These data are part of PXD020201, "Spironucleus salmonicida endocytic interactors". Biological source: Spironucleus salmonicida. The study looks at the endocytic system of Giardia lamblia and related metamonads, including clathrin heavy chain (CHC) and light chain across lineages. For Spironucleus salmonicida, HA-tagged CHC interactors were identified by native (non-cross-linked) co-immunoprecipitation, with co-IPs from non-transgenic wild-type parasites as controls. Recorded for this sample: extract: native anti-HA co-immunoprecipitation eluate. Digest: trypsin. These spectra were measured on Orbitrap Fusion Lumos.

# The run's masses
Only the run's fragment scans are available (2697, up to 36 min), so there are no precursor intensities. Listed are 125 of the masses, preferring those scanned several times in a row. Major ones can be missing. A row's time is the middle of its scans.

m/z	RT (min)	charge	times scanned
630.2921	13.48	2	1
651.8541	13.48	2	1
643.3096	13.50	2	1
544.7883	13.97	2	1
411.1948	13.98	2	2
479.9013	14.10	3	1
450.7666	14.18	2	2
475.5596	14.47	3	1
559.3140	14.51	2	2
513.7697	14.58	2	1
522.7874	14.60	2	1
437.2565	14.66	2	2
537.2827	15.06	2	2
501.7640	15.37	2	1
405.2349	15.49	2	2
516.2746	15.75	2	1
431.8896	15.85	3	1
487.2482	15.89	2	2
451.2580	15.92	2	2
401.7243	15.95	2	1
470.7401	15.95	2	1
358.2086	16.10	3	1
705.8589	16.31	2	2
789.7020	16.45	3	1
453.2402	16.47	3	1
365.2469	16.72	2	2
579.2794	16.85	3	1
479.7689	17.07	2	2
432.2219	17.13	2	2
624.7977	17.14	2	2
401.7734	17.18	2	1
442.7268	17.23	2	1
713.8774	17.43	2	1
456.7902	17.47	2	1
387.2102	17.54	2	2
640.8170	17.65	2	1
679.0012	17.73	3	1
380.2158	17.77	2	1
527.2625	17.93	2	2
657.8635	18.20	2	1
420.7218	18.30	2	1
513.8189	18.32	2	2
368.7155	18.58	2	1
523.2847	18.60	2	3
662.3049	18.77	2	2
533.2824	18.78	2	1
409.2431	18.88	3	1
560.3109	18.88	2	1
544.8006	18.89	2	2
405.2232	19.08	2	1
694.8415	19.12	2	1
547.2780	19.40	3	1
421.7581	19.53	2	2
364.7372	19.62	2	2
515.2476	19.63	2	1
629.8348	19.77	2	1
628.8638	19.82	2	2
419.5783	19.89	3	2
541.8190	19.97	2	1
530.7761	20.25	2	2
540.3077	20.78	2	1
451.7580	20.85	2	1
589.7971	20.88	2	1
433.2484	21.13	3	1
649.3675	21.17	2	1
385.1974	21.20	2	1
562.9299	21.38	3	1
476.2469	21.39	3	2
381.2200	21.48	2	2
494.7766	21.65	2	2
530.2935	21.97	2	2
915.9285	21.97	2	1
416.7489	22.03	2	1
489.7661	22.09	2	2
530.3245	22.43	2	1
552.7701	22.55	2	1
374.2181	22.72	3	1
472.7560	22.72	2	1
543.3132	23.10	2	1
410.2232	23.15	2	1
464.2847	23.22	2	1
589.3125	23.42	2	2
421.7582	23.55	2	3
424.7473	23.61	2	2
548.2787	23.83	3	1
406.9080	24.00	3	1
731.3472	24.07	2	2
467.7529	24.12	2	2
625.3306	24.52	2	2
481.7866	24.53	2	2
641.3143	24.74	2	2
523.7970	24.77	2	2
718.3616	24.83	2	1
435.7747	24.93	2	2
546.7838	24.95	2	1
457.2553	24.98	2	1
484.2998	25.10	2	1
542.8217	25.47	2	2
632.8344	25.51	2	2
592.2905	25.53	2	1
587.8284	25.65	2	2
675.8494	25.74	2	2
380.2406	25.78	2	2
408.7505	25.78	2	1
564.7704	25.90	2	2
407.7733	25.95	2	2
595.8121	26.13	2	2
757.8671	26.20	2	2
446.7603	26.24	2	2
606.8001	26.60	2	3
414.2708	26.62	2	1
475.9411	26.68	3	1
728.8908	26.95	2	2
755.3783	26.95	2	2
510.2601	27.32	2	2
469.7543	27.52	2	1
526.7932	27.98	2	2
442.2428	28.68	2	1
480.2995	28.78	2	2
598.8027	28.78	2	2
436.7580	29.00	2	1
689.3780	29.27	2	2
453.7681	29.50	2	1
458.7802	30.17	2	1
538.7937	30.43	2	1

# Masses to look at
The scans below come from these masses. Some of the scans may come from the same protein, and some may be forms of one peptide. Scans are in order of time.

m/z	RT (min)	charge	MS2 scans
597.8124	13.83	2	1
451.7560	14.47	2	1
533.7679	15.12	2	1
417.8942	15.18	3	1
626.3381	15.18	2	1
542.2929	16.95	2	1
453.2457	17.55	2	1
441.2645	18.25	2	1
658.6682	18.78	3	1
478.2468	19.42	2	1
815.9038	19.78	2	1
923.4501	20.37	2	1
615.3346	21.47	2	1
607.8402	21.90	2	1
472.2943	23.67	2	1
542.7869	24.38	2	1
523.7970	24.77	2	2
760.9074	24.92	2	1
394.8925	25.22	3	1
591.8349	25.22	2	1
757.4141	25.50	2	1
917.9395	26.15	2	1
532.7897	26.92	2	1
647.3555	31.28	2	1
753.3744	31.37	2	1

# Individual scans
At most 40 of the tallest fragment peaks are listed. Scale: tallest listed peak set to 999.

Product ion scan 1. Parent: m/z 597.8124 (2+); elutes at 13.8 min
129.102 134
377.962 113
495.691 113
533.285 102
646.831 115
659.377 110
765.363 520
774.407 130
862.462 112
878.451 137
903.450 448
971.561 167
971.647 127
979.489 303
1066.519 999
Best candidate: KSTIYNQANR
Estimated confidence: 0.90
From: Intraflagellar transport protein 140 (SS50377_13118, V6LQJ6)
Annotation:
129.102 134 unassigned
377.962 113 unassigned
495.691 113 unassigned
533.285 102 unassigned
646.831 115 unassigned
659.377 110 unassigned
765.363 520 y6+
774.407 130 unassigned
862.462 112 unassigned
878.451 137 y7+
903.450 448 unassigned
971.561 167 unassigned
971.647 127 unassigned
979.489 303 y8+
1066.519 999 y9+

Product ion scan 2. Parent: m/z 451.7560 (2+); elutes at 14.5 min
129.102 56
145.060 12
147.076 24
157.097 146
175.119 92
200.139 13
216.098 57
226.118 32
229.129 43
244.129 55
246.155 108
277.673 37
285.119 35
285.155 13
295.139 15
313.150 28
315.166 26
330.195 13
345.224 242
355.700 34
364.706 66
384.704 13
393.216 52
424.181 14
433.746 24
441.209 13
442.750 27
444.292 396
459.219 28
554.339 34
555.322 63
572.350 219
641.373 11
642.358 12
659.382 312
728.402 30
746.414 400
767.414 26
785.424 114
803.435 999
Best candidate: VGSSQVVAR
Estimated confidence: 0.99
From: DNA-directed RNA polymerase subunit beta (SS50377_11806, V6LTW4)
Annotation:
129.102 56 a2+
145.060 12 internal-GS
147.076 24 unassigned
157.097 146 b2+
175.119 92 y1+
200.139 13 unassigned
216.098 57 internal-SQ
226.118 32 b3-H2O+
229.129 43 y2-NH3+
244.129 55 b3+
246.155 108 y2+
277.673 37 unassigned
285.119 35 unassigned
285.155 13 unassigned
295.139 15 unassigned
313.150 28 b4-H2O+
315.166 26 internal-SQV
330.195 13 y6++
345.224 242 y3+
355.700 34 unassigned
364.706 66 y7-H2O++
384.704 13 unassigned
393.216 52 y8-H2O++
424.181 14 unassigned
433.746 24 unassigned
441.209 13 b5-H2O+
442.750 27 p-H2O++
444.292 396 y4+
459.219 28 b5+
554.339 34 unassigned
555.322 63 y5-NH3+
572.350 219 y5+
641.373 11 y6-H2O+
642.358 12 y6-NH3+
659.382 312 y6+
728.402 30 unassigned
746.414 400 y7+
767.414 26 unassigned
785.424 114 y8-H2O+
803.435 999 y8+

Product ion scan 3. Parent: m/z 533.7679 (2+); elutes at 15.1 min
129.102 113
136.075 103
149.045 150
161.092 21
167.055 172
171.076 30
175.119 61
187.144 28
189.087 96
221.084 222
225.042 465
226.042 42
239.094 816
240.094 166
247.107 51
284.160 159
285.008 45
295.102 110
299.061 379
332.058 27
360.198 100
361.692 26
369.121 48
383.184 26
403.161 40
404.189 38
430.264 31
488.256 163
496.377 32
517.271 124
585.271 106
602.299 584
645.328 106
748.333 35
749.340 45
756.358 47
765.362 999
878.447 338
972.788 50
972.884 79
Best candidate: STIYNQANR
Estimated confidence: 0.99
From: Intraflagellar transport protein 140 (SS50377_13118, V6LQJ6)
Annotation:
129.102 113 unassigned
136.075 103 immonium Y
149.045 150 unassigned
161.092 21 a2+
167.055 172 unassigned
171.076 30 b2-H2O+
175.119 61 y1+
187.144 28 unassigned
189.087 96 b2+
221.084 222 unassigned
225.042 465 unassigned
226.042 42 unassigned
239.094 816 unassigned
240.094 166 unassigned
247.107 51 unassigned
284.160 159 b3-H2O+
285.008 45 unassigned
295.102 110 unassigned
299.061 379 unassigned
332.058 27 unassigned
360.198 100 y3+
361.692 26 unassigned
369.121 48 unassigned
383.184 26 y6++
403.161 40 unassigned
404.189 38 unassigned
430.264 31 unassigned
488.256 163 y4+
496.377 32 unassigned
517.271 124 unassigned
585.271 106 y5-NH3+
602.299 584 y5+
645.328 106 unassigned
748.333 35 y6-NH3+
749.340 45 unassigned
756.358 47 unassigned
765.362 999 y6+
878.447 338 y7+
972.788 50 unassigned
972.884 79 unassigned

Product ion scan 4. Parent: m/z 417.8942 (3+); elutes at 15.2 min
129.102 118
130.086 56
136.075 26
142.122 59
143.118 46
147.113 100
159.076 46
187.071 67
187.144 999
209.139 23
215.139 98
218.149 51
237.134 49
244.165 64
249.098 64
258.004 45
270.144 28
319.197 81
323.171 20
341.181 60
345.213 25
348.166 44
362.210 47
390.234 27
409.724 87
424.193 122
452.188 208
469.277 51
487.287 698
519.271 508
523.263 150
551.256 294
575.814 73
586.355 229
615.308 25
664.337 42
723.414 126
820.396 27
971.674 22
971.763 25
Best candidate: TIGEQHVPATAK
Estimated confidence: 0.99
From: DNA-directed RNA polymerase subunit beta (SS50377_11806, V6LTW4)
Annotation:
129.102 118 y1-H2O+
130.086 56 y1-NH3+
136.075 26 unassigned
142.122 59 unassigned
143.118 46 unassigned
147.113 100 y1+
159.076 46 internal-GE-CO
187.071 67 internal-GE
187.144 999 a2+
209.139 23 internal-HV-CO
215.139 98 b2+
218.149 51 y2+
237.134 49 internal-HV
244.165 64 a3+
249.098 64 unassigned
258.004 45 unassigned
270.144 28 internal-PAT
319.197 81 y3+
323.171 20 unassigned
341.181 60 internal-PATA
345.213 25 unassigned
348.166 44 unassigned
362.210 47 y7++
390.234 27 y4+
409.724 87 unassigned
424.193 122 unassigned
452.188 208 internal-GEQH
469.277 51 y5-H2O+
487.287 698 y5+
519.271 508 y10++
523.263 150 unassigned
551.256 294 unassigned
575.814 73 y11++
586.355 229 y6+
615.308 25 unassigned
664.337 42 unassigned
723.414 126 y7+
820.396 27 unassigned
971.674 22 unassigned
971.763 25 unassigned

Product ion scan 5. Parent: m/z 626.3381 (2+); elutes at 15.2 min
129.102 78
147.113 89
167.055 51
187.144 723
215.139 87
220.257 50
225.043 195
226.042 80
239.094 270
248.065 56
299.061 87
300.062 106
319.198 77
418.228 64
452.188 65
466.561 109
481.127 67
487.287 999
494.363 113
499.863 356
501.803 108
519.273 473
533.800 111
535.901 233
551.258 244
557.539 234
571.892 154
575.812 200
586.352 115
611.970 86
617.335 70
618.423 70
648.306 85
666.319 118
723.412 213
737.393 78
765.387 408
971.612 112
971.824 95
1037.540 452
The same neutral mass as scan 4, at another charge and at about the same time. Shared peaks include scan 4's b2+, y1+, y3+, y5+, y6+, y7+, y10++ and y11++.
Best candidate: TIGEQHVPATAK
Estimated confidence: 0.99
From: DNA-directed RNA polymerase subunit beta (SS50377_11806, V6LTW4)
Annotation:
129.102 78 y1-H2O+
147.113 89 y1+
167.055 51 unassigned
187.144 723 a2+
215.139 87 b2+
220.257 50 unassigned
225.043 195 unassigned
226.042 80 unassigned
239.094 270 unassigned
248.065 56 unassigned
299.061 87 unassigned
300.062 106 unassigned
319.198 77 y3+
418.228 64 unassigned
452.188 65 internal-GEQH
466.561 109 unassigned
481.127 67 unassigned
487.287 999 y5+
494.363 113 unassigned
499.863 356 unassigned
501.803 108 unassigned
519.273 473 y10++
533.800 111 unassigned
535.901 233 unassigned
551.258 244 unassigned
557.539 234 unassigned
571.892 154 unassigned
575.812 200 y11++
586.352 115 y6+
611.970 86 unassigned
617.335 70 p-H2O++
618.423 70 unassigned
648.306 85 b6-H2O+
666.319 118 b6+
723.412 213 y7+
737.393 78 a7+
765.387 408 b7+
971.612 112 unassigned
971.824 95 unassigned
1037.540 452 y10+

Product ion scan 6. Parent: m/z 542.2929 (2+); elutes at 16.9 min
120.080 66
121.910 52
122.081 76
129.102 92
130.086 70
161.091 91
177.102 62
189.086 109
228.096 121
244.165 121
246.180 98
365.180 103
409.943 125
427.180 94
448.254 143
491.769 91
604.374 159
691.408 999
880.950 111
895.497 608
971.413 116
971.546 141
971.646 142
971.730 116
Best candidate: TSGFSSITRK
Estimated confidence: 0.90
From: Intraflagellar transport protein 140 (SS50377_13118, V6LQJ6)
Annotation:
120.080 66 immonium F
121.910 52 unassigned
122.081 76 unassigned
129.102 92 y1-H2O+
130.086 70 y1-NH3+
161.091 91 a2+
177.102 62 unassigned
189.086 109 b2+
228.096 121 b3-H2O+
244.165 121 unassigned
246.180 98 unassigned
365.180 103 unassigned
409.943 125 unassigned
427.180 94 unassigned
448.254 143 y8++
491.769 91 y9++
604.374 159 y5+
691.408 999 y6+
880.950 111 unassigned
895.497 608 y8+
971.413 116 unassigned
971.546 141 unassigned
971.646 142 unassigned
971.730 116 unassigned

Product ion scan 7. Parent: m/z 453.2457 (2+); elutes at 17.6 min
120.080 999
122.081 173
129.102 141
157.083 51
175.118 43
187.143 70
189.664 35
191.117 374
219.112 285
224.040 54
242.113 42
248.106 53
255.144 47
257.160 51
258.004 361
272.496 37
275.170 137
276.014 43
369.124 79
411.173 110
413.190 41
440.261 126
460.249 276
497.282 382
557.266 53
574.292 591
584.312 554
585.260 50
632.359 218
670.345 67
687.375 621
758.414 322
Best candidate: FAINGQQK
Estimated confidence: 0.99
From: DNA-directed RNA polymerase subunit beta (SS50377_11806, V6LTW4)
Annotation:
120.080 999 immonium F
122.081 173 unassigned
129.102 141 y1-H2O+
157.083 51 unassigned
175.118 43 unassigned
187.143 70 unassigned
189.664 35 unassigned
191.117 374 a2+
219.112 285 b2+
224.040 54 unassigned
242.113 42 unassigned
248.106 53 unassigned
255.144 47 unassigned
257.160 51 y2-H2O+
258.004 361 unassigned
272.496 37 unassigned
275.170 137 y2+
276.014 43 unassigned
369.124 79 unassigned
411.173 110 unassigned
413.190 41 unassigned
440.261 126 unassigned
460.249 276 y4+
497.282 382 unassigned
557.266 53 y5-NH3+
574.292 591 y5+
584.312 554 unassigned
585.260 50 unassigned
632.359 218 unassigned
670.345 67 y6-NH3+
687.375 621 y6+
758.414 322 y7+

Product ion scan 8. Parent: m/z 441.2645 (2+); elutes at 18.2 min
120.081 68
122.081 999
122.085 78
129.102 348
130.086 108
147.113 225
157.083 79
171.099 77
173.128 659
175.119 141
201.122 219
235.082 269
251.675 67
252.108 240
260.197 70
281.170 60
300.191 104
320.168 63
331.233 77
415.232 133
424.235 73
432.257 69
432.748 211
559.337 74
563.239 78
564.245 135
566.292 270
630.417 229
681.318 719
Best candidate: NHSIVALK
Estimated confidence: 0.85
From: DNA-directed RNA polymerase subunit beta (SS50377_11806, V6LTW4)
Annotation:
120.081 68 unassigned
122.081 999 unassigned
122.085 78 unassigned
129.102 348 y1-H2O+
130.086 108 y1-NH3+
147.113 225 y1+
157.083 79 unassigned
171.099 77 unassigned
173.128 659 unassigned
175.119 141 unassigned
201.122 219 unassigned
235.082 269 b2-NH3+
251.675 67 unassigned
252.108 240 b2+
260.197 70 y2+
281.170 60 unassigned
300.191 104 internal-SIV
320.168 63 unassigned
331.233 77 y3+
415.232 133 unassigned
424.235 73 unassigned
432.257 69 p-H2O++
432.748 211 p-NH3++
559.337 74 unassigned
563.239 78 unassigned
564.245 135 unassigned
566.292 270 unassigned
630.417 229 y6+
681.318 719 unassigned

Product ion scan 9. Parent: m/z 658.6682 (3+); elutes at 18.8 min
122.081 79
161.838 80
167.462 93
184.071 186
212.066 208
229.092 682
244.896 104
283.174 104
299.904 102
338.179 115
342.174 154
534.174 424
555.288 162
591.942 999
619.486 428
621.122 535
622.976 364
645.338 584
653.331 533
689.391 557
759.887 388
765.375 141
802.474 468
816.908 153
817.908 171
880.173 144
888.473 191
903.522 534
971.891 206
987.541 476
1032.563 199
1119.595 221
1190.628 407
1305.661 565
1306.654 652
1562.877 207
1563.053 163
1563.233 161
Best candidate: NNLNNVDASETLTQNAKK
Estimated confidence: 0.99
From: Intraflagellar transport protein 140 (SS50377_13118, V6LQJ6)
Annotation:
122.081 79 unassigned
161.838 80 unassigned
167.462 93 unassigned
184.071 186 unassigned
212.066 208 b2-NH3+
229.092 682 b2+
244.896 104 unassigned
283.174 104 unassigned
299.904 102 unassigned
338.179 115 unassigned
342.174 154 b3+
534.174 424 unassigned
555.288 162 unassigned
591.942 999 unassigned
619.486 428 unassigned
621.122 535 unassigned
622.976 364 unassigned
645.338 584 unassigned
653.331 533 y12++
689.391 557 y6+
759.887 388 y14++
765.375 141 unassigned
802.474 468 y7+
816.908 153 y15++
817.908 171 unassigned
880.173 144 unassigned
888.473 191 unassigned
903.522 534 y8+
971.891 206 unassigned
987.541 476 unassigned
1032.563 199 y9+
1119.595 221 y10+
1190.628 407 y11+
1305.661 565 y12+
1306.654 652 y12+ isotope
1562.877 207 unassigned
1563.053 163 unassigned
1563.233 161 unassigned

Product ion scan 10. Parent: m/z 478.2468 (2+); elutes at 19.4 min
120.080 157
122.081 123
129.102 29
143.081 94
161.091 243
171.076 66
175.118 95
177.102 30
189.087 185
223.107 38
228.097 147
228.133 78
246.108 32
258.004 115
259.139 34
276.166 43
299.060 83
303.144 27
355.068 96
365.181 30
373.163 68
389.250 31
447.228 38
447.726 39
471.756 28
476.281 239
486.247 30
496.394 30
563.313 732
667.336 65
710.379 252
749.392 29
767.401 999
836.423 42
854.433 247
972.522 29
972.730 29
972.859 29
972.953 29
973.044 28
Relative to scan 6, the neutral mass is about 128.09 Da lighter. Shared peaks include scan 6's b2+. Moved by the same mass: that scan's y5+ to 476.281 (y4+ here), y6+ to 563.313 (y5+ here), y8+ to 767.401 (y7+ here).
Best candidate: TSGFSSITR
Estimated confidence: 0.99
From: Intraflagellar transport protein 140 (SS50377_13118, V6LQJ6)
Annotation:
120.080 157 immonium F
122.081 123 unassigned
129.102 29 unassigned
143.081 94 unassigned
161.091 243 a2+
171.076 66 b2-H2O+
175.118 95 y1+
177.102 30 unassigned
189.087 185 b2+
223.107 38 unassigned
228.097 147 b3-H2O+
228.133 78 unassigned
246.108 32 b3+
258.004 115 unassigned
259.139 34 y2-NH3+
276.166 43 y2+
299.060 83 unassigned
303.144 27 unassigned
355.068 96 unassigned
365.181 30 unassigned
373.163 68 unassigned
389.250 31 y3+
447.228 38 unassigned
447.726 39 unassigned
471.756 28 unassigned
476.281 239 y4+
486.247 30 unassigned
496.394 30 unassigned
563.313 732 y5+
667.336 65 unassigned
710.379 252 y6+
749.392 29 y7-H2O+
767.401 999 y7+
836.423 42 y8-H2O+
854.433 247 y8+
972.522 29 unassigned
972.730 29 unassigned
972.859 29 unassigned
972.953 29 unassigned
973.044 28 unassigned

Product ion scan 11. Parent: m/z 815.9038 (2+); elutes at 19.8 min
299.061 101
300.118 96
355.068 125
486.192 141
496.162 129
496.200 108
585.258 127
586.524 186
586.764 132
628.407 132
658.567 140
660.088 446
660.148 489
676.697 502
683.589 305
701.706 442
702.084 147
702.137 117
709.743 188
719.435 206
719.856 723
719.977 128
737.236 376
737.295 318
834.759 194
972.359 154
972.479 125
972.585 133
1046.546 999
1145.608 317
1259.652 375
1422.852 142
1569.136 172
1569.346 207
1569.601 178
Best candidate: NEQNVTQSNDQLLK
Estimated confidence: 0.60
From: Uncharacterized protein (SS50377_20986, A0A9P8M174), if the peptide is right
Annotation:
299.061 101 unassigned
300.118 96 unassigned
355.068 125 unassigned
486.192 141 b4+
496.162 129 unassigned
496.200 108 unassigned
585.258 127 b5+
586.524 186 unassigned
586.764 132 unassigned
628.407 132 unassigned
658.567 140 unassigned
660.088 446 unassigned
660.148 489 unassigned
676.697 502 unassigned
683.589 305 unassigned
701.706 442 unassigned
702.084 147 unassigned
702.137 117 unassigned
709.743 188 unassigned
719.435 206 unassigned
719.856 723 unassigned
719.977 128 unassigned
737.236 376 unassigned
737.295 318 unassigned
834.759 194 unassigned
972.359 154 unassigned
972.479 125 unassigned
972.585 133 unassigned
1046.546 999 y9+
1145.608 317 y10+
1259.652 375 y11+
1422.852 142 unassigned
1569.136 172 unassigned
1569.346 207 unassigned
1569.601 178 unassigned

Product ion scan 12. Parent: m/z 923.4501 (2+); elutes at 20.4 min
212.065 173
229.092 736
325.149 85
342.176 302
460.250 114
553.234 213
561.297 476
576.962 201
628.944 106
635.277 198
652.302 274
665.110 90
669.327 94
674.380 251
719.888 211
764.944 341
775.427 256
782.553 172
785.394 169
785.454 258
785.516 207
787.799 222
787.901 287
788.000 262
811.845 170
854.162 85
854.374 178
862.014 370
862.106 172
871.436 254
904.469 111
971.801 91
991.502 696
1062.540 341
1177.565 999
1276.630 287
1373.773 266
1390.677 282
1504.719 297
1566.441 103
Against scan 9, the neutral mass is about 128.10 Da lighter. Shared peaks include scan 9's b2+ and b3+. Shifted by that mass: that scan's y6+ to 561.297 (y5+ here), y7+ to 674.380 (y6+ here), y8+ to 775.427 (y7+ here), y9+ to 904.469 (y8+ here), y10+ to 991.502 (y9+ here).
Best candidate: NNLNNVDASETLTQNAK
Estimated confidence: 0.99
From: Intraflagellar transport protein 140 (SS50377_13118, V6LQJ6)
Annotation:
212.065 173 b2-NH3+
229.092 736 b2+
325.149 85 b3-NH3+
342.176 302 b3+
460.250 114 y4+
553.234 213 b5-NH3+
561.297 476 y5+
576.962 201 unassigned
628.944 106 unassigned
635.277 198 unassigned
652.302 274 b6-NH3+
665.110 90 unassigned
669.327 94 b6+
674.380 251 y6+
719.888 211 unassigned
764.944 341 unassigned
775.427 256 y7+
782.553 172 unassigned
785.394 169 unassigned
785.454 258 unassigned
785.516 207 unassigned
787.799 222 unassigned
787.901 287 unassigned
788.000 262 unassigned
811.845 170 unassigned
854.162 85 unassigned
854.374 178 unassigned
862.014 370 unassigned
862.106 172 unassigned
871.436 254 unassigned
904.469 111 y8+
971.801 91 unassigned
991.502 696 y9+
1062.540 341 y10+
1177.565 999 y11+
1276.630 287 y12+
1373.773 266 unassigned
1390.677 282 y13+
1504.719 297 y14+
1566.441 103 unassigned

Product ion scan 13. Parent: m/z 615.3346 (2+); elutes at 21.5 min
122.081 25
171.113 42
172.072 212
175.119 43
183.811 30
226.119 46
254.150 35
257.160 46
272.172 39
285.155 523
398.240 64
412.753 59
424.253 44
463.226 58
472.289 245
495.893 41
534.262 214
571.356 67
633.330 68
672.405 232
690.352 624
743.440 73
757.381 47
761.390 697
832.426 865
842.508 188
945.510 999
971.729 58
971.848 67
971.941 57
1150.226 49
Best candidate: NGILAAGVASNSR
Estimated confidence: 0.99
From: DNA-directed RNA polymerase subunit beta (SS50377_11806, V6LTW4)
Annotation:
122.081 25 unassigned
171.113 42 internal-GI
172.072 212 b2+
175.119 43 y1+
183.811 30 unassigned
226.119 46 unassigned
254.150 35 unassigned
257.160 46 a3+
272.172 39 unassigned
285.155 523 b3+
398.240 64 b4+
412.753 59 unassigned
424.253 44 unassigned
463.226 58 y4+
472.289 245 unassigned
495.893 41 unassigned
534.262 214 y5+
571.356 67 unassigned
633.330 68 y6+
672.405 232 unassigned
690.352 624 y7+
743.440 73 unassigned
757.381 47 unassigned
761.390 697 y8+
832.426 865 y9+
842.508 188 unassigned
945.510 999 y10+
971.729 58 unassigned
971.848 67 unassigned
971.941 57 unassigned
1150.226 49 unassigned

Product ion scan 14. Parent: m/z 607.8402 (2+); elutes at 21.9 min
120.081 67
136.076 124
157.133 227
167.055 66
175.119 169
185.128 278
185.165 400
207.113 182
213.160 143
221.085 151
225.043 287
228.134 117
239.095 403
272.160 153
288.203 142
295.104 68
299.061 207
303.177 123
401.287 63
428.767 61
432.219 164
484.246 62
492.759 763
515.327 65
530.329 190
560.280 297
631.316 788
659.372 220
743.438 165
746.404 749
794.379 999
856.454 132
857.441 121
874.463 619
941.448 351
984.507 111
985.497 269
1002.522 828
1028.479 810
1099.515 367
Best candidate: LVQQSEEILR
Estimated confidence: 0.99
From: Uncharacterized protein (SS50377_20986, A0A9P8M174)
Annotation:
120.081 67 unassigned
136.076 124 unassigned
157.133 227 unassigned
167.055 66 unassigned
175.119 169 y1+
185.128 278 unassigned
185.165 400 a2+
207.113 182 unassigned
213.160 143 b2+
221.085 151 unassigned
225.043 287 unassigned
228.134 117 internal-VQ
239.095 403 unassigned
272.160 153 unassigned
288.203 142 y2+
295.104 68 unassigned
299.061 207 unassigned
303.177 123 unassigned
401.287 63 y3+
428.767 61 unassigned
432.219 164 unassigned
484.246 62 unassigned
492.759 763 y8-H2O++
515.327 65 unassigned
530.329 190 y4+
560.280 297 unassigned
631.316 788 unassigned
659.372 220 y5+
743.438 165 unassigned
746.404 749 y6+
794.379 999 unassigned
856.454 132 y7-H2O+
857.441 121 y7-NH3+
874.463 619 y7+
941.448 351 unassigned
984.507 111 y8-H2O+
985.497 269 y8-NH3+
1002.522 828 y8+
1028.479 810 unassigned
1099.515 367 unassigned
Looks chimeric with: IASFYAQEAGR, charge 2, m/z 606.80; its peaks: b2+ 185.128, b3+ 272.160, y3+ 303.177, y4+ 432.219, y5+ 560.280, y6+ 631.316, y7+ 794.379, y8+ 941.448, y9+ 1028.479, y10+ 1099.515

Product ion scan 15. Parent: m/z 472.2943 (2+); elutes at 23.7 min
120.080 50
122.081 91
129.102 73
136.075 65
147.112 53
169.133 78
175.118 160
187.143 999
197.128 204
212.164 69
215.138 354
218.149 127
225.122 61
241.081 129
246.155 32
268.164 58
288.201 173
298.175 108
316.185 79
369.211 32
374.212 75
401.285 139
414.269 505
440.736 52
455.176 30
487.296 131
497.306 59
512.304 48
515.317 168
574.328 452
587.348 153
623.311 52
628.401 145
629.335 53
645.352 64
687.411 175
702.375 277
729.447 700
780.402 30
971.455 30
Best candidate: TLTLTPVAK
Estimated confidence: 0.99
From: Intraflagellar transport protein 140 (SS50377_13118, V6LQJ6)
Annotation:
120.080 50 unassigned
122.081 91 unassigned
129.102 73 y1-H2O+
136.075 65 unassigned
147.112 53 y1+
169.133 78 unassigned
175.118 160 unassigned
187.143 999 a2+
197.128 204 b2-H2O+
212.164 69 unassigned
215.138 354 b2+
218.149 127 y2+
225.122 61 unassigned
241.081 129 unassigned
246.155 32 unassigned
268.164 58 internal-PVA
288.201 173 unassigned
298.175 108 b3-H2O+
316.185 79 b3+
369.211 32 internal-TPVA
374.212 75 unassigned
401.285 139 unassigned
414.269 505 y4+
440.736 52 unassigned
455.176 30 unassigned
487.296 131 unassigned
497.306 59 y5-H2O+
512.304 48 b5-H2O+
515.317 168 y5+
574.328 452 unassigned
587.348 153 unassigned
623.311 52 unassigned
628.401 145 y6+
629.335 53 unassigned
645.352 64 unassigned
687.411 175 unassigned
702.375 277 unassigned
729.447 700 y7+
780.402 30 unassigned
971.455 30 unassigned

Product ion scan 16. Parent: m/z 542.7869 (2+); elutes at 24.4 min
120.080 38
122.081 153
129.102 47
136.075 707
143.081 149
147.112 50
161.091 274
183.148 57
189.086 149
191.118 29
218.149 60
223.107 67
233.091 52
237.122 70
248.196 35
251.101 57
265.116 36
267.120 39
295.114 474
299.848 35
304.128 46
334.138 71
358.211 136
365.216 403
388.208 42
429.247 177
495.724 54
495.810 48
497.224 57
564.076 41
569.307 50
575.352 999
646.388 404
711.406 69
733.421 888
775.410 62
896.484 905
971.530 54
Best candidate: STYSAPIFAK
Estimated confidence: 0.99
From: DNA-directed RNA polymerase subunit beta (SS50377_11806, V6LTW4)
Annotation:
120.080 38 immonium F
122.081 153 unassigned
129.102 47 y1-H2O+
136.075 707 immonium Y
143.081 149 unassigned
147.112 50 y1+
161.091 274 a2+
183.148 57 unassigned
189.086 149 b2+
191.118 29 unassigned
218.149 60 y2+
223.107 67 internal-YS-CO
233.091 52 internal-YS-H2O
237.122 70 internal-TY-CO
248.196 35 unassigned
251.101 57 internal-YS
265.116 36 internal-TY
267.120 39 unassigned
295.114 474 unassigned
299.848 35 unassigned
304.128 46 unassigned
334.138 71 b3-H2O+
358.211 136 y7-H2O++
365.216 403 y3+
388.208 42 unassigned
429.247 177 internal-APIF
495.724 54 unassigned
495.810 48 unassigned
497.224 57 unassigned
564.076 41 unassigned
569.307 50 unassigned
575.352 999 y5+
646.388 404 y6+
711.406 69 unassigned
733.421 888 y7+
775.410 62 unassigned
896.484 905 y8+
971.530 54 unassigned

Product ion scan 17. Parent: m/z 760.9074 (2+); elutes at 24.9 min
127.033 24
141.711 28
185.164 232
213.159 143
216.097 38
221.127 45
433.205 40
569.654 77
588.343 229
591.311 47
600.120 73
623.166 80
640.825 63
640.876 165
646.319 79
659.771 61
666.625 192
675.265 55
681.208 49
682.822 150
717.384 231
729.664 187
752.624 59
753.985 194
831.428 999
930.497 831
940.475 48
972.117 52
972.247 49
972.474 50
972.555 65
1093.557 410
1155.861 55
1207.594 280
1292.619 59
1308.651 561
Best candidate: LVTNYVNENSLVR
Estimated confidence: 0.99
From: DNA-directed RNA polymerase subunit beta (SS50377_11806, V6LTW4)
Annotation:
127.033 24 unassigned
141.711 28 unassigned
185.164 232 a2+
213.159 143 b2+
216.097 38 internal-TN
221.127 45 unassigned
433.205 40 unassigned
569.654 77 unassigned
588.343 229 y5+
591.311 47 b5+
600.120 73 unassigned
623.166 80 unassigned
640.825 63 unassigned
640.876 165 unassigned
646.319 79 y11-NH3++
659.771 61 unassigned
666.625 192 unassigned
675.265 55 unassigned
681.208 49 unassigned
682.822 150 unassigned
717.384 231 y6+
729.664 187 unassigned
752.624 59 unassigned
753.985 194 unassigned
831.428 999 y7+
930.497 831 y8+
940.475 48 unassigned
972.117 52 unassigned
972.247 49 unassigned
972.474 50 unassigned
972.555 65 unassigned
1093.557 410 y9+
1155.861 55 unassigned
1207.594 280 y10+
1292.619 59 unassigned
1308.651 561 y11+

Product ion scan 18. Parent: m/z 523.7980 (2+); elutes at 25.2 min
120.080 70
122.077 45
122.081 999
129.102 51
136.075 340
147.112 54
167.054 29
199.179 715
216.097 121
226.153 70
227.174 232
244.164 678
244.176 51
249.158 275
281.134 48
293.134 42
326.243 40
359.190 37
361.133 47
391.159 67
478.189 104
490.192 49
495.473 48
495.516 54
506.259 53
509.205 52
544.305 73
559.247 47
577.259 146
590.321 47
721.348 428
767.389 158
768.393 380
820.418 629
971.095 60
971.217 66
Best candidate: LIVSQFDPK
Estimated confidence: 0.99
From: Intraflagellar transport protein 140 (SS50377_13118, V6LQJ6)
Annotation:
120.080 70 immonium F
122.077 45 unassigned
122.081 999 unassigned
129.102 51 y1-H2O+
136.075 340 unassigned
147.112 54 y1+
167.054 29 unassigned
199.179 715 a2+
216.097 121 internal-SQ
226.153 70 y2-H2O+
227.174 232 b2+
244.164 678 y2+
244.176 51 unassigned
249.158 275 unassigned
281.134 48 unassigned
293.134 42 unassigned
326.243 40 b3+
359.190 37 y3+
361.133 47 unassigned
391.159 67 internal-QFD
478.189 104 internal-SQFD
490.192 49 unassigned
495.473 48 unassigned
495.516 54 unassigned
506.259 53 y4+
509.205 52 unassigned
544.305 73 unassigned
559.247 47 unassigned
577.259 146 unassigned
590.321 47 unassigned
721.348 428 y6+
767.389 158 unassigned
768.393 380 unassigned
820.418 629 y7+
971.095 60 unassigned
971.217 66 unassigned

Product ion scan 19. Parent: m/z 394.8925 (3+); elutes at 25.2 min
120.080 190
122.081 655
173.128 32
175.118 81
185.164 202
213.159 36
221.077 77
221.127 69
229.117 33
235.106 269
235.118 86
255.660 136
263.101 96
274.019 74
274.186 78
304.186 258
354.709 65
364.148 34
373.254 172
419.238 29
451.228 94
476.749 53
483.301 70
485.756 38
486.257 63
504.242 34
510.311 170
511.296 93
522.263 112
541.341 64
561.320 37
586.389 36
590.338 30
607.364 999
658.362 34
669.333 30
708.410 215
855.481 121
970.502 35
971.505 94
Best candidate: VLDFTPHVVR
Estimated confidence: 0.99
From: Intraflagellar transport protein 140 (SS50377_13118, V6LQJ6)
Annotation:
120.080 190 immonium F
122.081 655 unassigned
173.128 32 unassigned
175.118 81 y1+
185.164 202 a2+
213.159 36 b2+
221.077 77 unassigned
221.127 69 unassigned
229.117 33 internal-LD
235.106 269 internal-DF-CO
235.118 86 internal-PH
255.660 136 y4++
263.101 96 internal-DF
274.019 74 unassigned
274.186 78 y2+
304.186 258 y5++
354.709 65 y6++
364.148 34 internal-DFT
373.254 172 y3+
419.238 29 y7-H2O++
451.228 94 unassigned
476.749 53 y8-H2O++
483.301 70 unassigned
485.756 38 y8++
486.257 63 unassigned
504.242 34 unassigned
510.311 170 y4+
511.296 93 unassigned
522.263 112 unassigned
541.341 64 unassigned
561.320 37 unassigned
586.389 36 unassigned
590.338 30 y5-NH3+
607.364 999 y5+
658.362 34 unassigned
669.333 30 unassigned
708.410 215 y6+
855.481 121 y7+
970.502 35 y8+
971.505 94 unassigned

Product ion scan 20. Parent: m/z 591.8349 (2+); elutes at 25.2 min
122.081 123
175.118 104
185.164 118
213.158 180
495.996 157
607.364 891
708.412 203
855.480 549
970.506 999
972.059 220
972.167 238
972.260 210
The same neutral mass as scan 19, in a different charge state and at about the same time. Recurring here: that scan's b2+, y1+, y5+, y6+, y7+ and y8+.
Best candidate: VLDFTPHVVR
Estimated confidence: 0.99
From: Intraflagellar transport protein 140 (SS50377_13118, V6LQJ6)
Annotation:
122.081 123 unassigned
175.118 104 y1+
185.164 118 a2+
213.158 180 b2+
495.996 157 unassigned
607.364 891 y5+
708.412 203 y6+
855.480 549 y7+
970.506 999 y8+
972.059 220 unassigned
972.167 238 unassigned
972.260 210 unassigned

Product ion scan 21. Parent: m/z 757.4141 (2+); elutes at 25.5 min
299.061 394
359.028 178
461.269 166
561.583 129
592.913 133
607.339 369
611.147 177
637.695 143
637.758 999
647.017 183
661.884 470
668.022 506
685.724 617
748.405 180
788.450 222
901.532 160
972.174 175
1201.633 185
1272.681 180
Best candidate: QLADGQIDVISVQK
Estimated confidence: 0.90
From: Uncharacterized protein (SS50377_20986, A0A9P8M174)
Annotation:
299.061 394 unassigned
359.028 178 unassigned
461.269 166 y4+
561.583 129 unassigned
592.913 133 unassigned
607.339 369 unassigned
611.147 177 unassigned
637.695 143 unassigned
637.758 999 unassigned
647.017 183 unassigned
661.884 470 unassigned
668.022 506 unassigned
685.724 617 unassigned
748.405 180 p-H2O++
788.450 222 y7+
901.532 160 y8+
972.174 175 unassigned
1201.633 185 y11+
1272.681 180 y12+

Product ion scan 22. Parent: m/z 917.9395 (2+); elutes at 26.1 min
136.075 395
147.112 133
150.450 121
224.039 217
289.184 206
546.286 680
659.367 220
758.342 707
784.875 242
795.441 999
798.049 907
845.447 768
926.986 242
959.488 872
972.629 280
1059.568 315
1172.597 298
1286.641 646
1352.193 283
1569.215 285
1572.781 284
Best candidate: AAYDQNNVNWIQEAAK
Estimated confidence: 0.99
From: Intraflagellar transport protein 140 (SS50377_13118, V6LQJ6)
Annotation:
136.075 395 immonium Y
147.112 133 y1+
150.450 121 unassigned
224.039 217 unassigned
289.184 206 y3+
546.286 680 y5+
659.367 220 y6+
758.342 707 unassigned
784.875 242 unassigned
795.441 999 unassigned
798.049 907 unassigned
845.447 768 y7+
926.986 242 unassigned
959.488 872 y8+
972.629 280 unassigned
1059.568 315 unassigned
1172.597 298 y10+
1286.641 646 y11+
1352.193 283 unassigned
1569.215 285 unassigned
1572.781 284 unassigned

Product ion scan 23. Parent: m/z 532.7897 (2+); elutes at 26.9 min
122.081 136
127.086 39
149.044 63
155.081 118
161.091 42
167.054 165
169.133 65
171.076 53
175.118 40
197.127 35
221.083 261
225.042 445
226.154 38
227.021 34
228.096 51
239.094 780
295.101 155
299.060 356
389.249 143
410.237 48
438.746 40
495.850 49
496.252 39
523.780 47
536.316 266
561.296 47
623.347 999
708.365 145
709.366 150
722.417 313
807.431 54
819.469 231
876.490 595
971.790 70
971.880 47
Best candidate: STGPVSFLTR
Estimated confidence: 0.99
From: DNA-directed RNA polymerase subunit beta (SS50377_11806, V6LTW4)
Annotation:
122.081 136 unassigned
127.086 39 internal-GP-CO
149.044 63 unassigned
155.081 118 internal-GP
161.091 42 a2+
167.054 165 unassigned
169.133 65 internal-PV-CO
171.076 53 b2-H2O+
175.118 40 y1+
197.127 35 internal-PV
221.083 261 unassigned
225.042 445 unassigned
226.154 38 unassigned
227.021 34 unassigned
228.096 51 b3-H2O+
239.094 780 unassigned
295.101 155 unassigned
299.060 356 unassigned
389.249 143 y3+
410.237 48 y7++
438.746 40 y8++
495.850 49 unassigned
496.252 39 unassigned
523.780 47 p-H2O++
536.316 266 y4+
561.296 47 unassigned
623.347 999 y5+
708.365 145 unassigned
709.366 150 unassigned
722.417 313 y6+
807.431 54 unassigned
819.469 231 y7+
876.490 595 y8+
971.790 70 unassigned
971.880 47 unassigned

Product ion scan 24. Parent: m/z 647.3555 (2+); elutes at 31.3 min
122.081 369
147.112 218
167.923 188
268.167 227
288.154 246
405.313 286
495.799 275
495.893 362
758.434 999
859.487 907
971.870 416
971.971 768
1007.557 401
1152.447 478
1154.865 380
Best candidate: SSLFTAANLLEK
Estimated confidence: 0.90
From: Intraflagellar transport protein 140 (SS50377_13118, V6LQJ6)
Annotation:
122.081 369 unassigned
147.112 218 y1+
167.923 188 unassigned
268.167 227 unassigned
288.154 246 b3+
405.313 286 unassigned
495.799 275 unassigned
495.893 362 unassigned
758.434 999 y7+
859.487 907 y8+
971.870 416 unassigned
971.971 768 unassigned
1007.557 401 unassigned
1152.447 478 unassigned
1154.865 380 unassigned

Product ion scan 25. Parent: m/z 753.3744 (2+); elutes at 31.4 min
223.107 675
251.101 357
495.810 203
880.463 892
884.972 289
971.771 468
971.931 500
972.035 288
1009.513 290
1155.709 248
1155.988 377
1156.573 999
Best candidate: SYVFEGPIFYQR
Estimated confidence: 0.90
From: DNA-directed RNA polymerase subunit beta (SS50377_11806, V6LTW4)
Annotation:
223.107 675 a2+
251.101 357 b2+
495.810 203 unassigned
880.463 892 y7+
884.972 289 unassigned
971.771 468 unassigned
971.931 500 unassigned
972.035 288 unassigned
1009.513 290 y8+
1155.709 248 unassigned
1155.988 377 unassigned
1156.573 999 y9+

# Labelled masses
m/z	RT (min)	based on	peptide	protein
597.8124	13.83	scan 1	KSTIYNQANR	Intraflagellar transport protein 140 (V6LQJ6)
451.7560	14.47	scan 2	VGSSQVVAR	DNA-directed RNA polymerase subunit beta (V6LTW4)
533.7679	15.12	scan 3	STIYNQANR	Intraflagellar transport protein 140 (V6LQJ6)
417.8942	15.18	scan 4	TIGEQHVPATAK	DNA-directed RNA polymerase subunit beta (V6LTW4)
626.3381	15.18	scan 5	TIGEQHVPATAK	DNA-directed RNA polymerase subunit beta (V6LTW4)
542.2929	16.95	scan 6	TSGFSSITRK	Intraflagellar transport protein 140 (V6LQJ6)
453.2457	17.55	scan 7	FAINGQQK	DNA-directed RNA polymerase subunit beta (V6LTW4)
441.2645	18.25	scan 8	NHSIVALK	DNA-directed RNA polymerase subunit beta (V6LTW4)
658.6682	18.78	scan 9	NNLNNVDASETLTQNAKK	Intraflagellar transport protein 140 (V6LQJ6)
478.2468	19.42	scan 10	TSGFSSITR	Intraflagellar transport protein 140 (V6LQJ6)
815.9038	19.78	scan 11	NEQNVTQSNDQLLK (uncertain)	Uncharacterized protein (A0A9P8M174), if the peptide is right
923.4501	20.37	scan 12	NNLNNVDASETLTQNAK	Intraflagellar transport protein 140 (V6LQJ6)
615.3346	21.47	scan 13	NGILAAGVASNSR	DNA-directed RNA polymerase subunit beta (V6LTW4)
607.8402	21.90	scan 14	LVQQSEEILR	Uncharacterized protein (A0A9P8M174)
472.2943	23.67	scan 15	TLTLTPVAK	Intraflagellar transport protein 140 (V6LQJ6)
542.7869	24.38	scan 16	STYSAPIFAK	DNA-directed RNA polymerase subunit beta (V6LTW4)
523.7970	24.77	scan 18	LIVSQFDPK	Intraflagellar transport protein 140 (V6LQJ6)
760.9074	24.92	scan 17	LVTNYVNENSLVR	DNA-directed RNA polymerase subunit beta (V6LTW4)
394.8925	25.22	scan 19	VLDFTPHVVR	Intraflagellar transport protein 140 (V6LQJ6)
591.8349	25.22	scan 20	VLDFTPHVVR	Intraflagellar transport protein 140 (V6LQJ6)
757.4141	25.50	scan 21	QLADGQIDVISVQK	Uncharacterized protein (A0A9P8M174)
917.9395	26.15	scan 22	AAYDQNNVNWIQEAAK	Intraflagellar transport protein 140 (V6LQJ6)
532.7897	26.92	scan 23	STGPVSFLTR	DNA-directed RNA polymerase subunit beta (V6LTW4)
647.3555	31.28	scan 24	SSLFTAANLLEK	Intraflagellar transport protein 140 (V6LQJ6)
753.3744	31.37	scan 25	SYVFEGPIFYQR	DNA-directed RNA polymerase subunit beta (V6LTW4)

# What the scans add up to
- Scans 1, 3, 6, 9, 10, 12, 15, 18, 19, 20, 22 and 24: 11 peptides of Intraflagellar transport protein 140 (SS50377_13118, V6LQJ6). These scans cover residues 123-140, 725-734, 1031-1049, 1116-1143 and 1486-1503 of its 1609 residues.
- Scans 2, 4, 5, 7, 8, 13, 16, 17, 23 and 25: 9 peptides of DNA-directed RNA polymerase subunit beta (SS50377_11806, V6LTW4). These scans cover residues 7-19, 39-46, 82-91, 169-181, 315-322, 447-455, 882-893, 1040-1051 and 1064-1073 of its 1169 residues.
- Scans 14 and 21: 2 peptides of Uncharacterized protein (SS50377_20986, A0A9P8M174). These scans cover residues 106-119 and 243-252 of its 760 residues. Scan 11 may belong here too.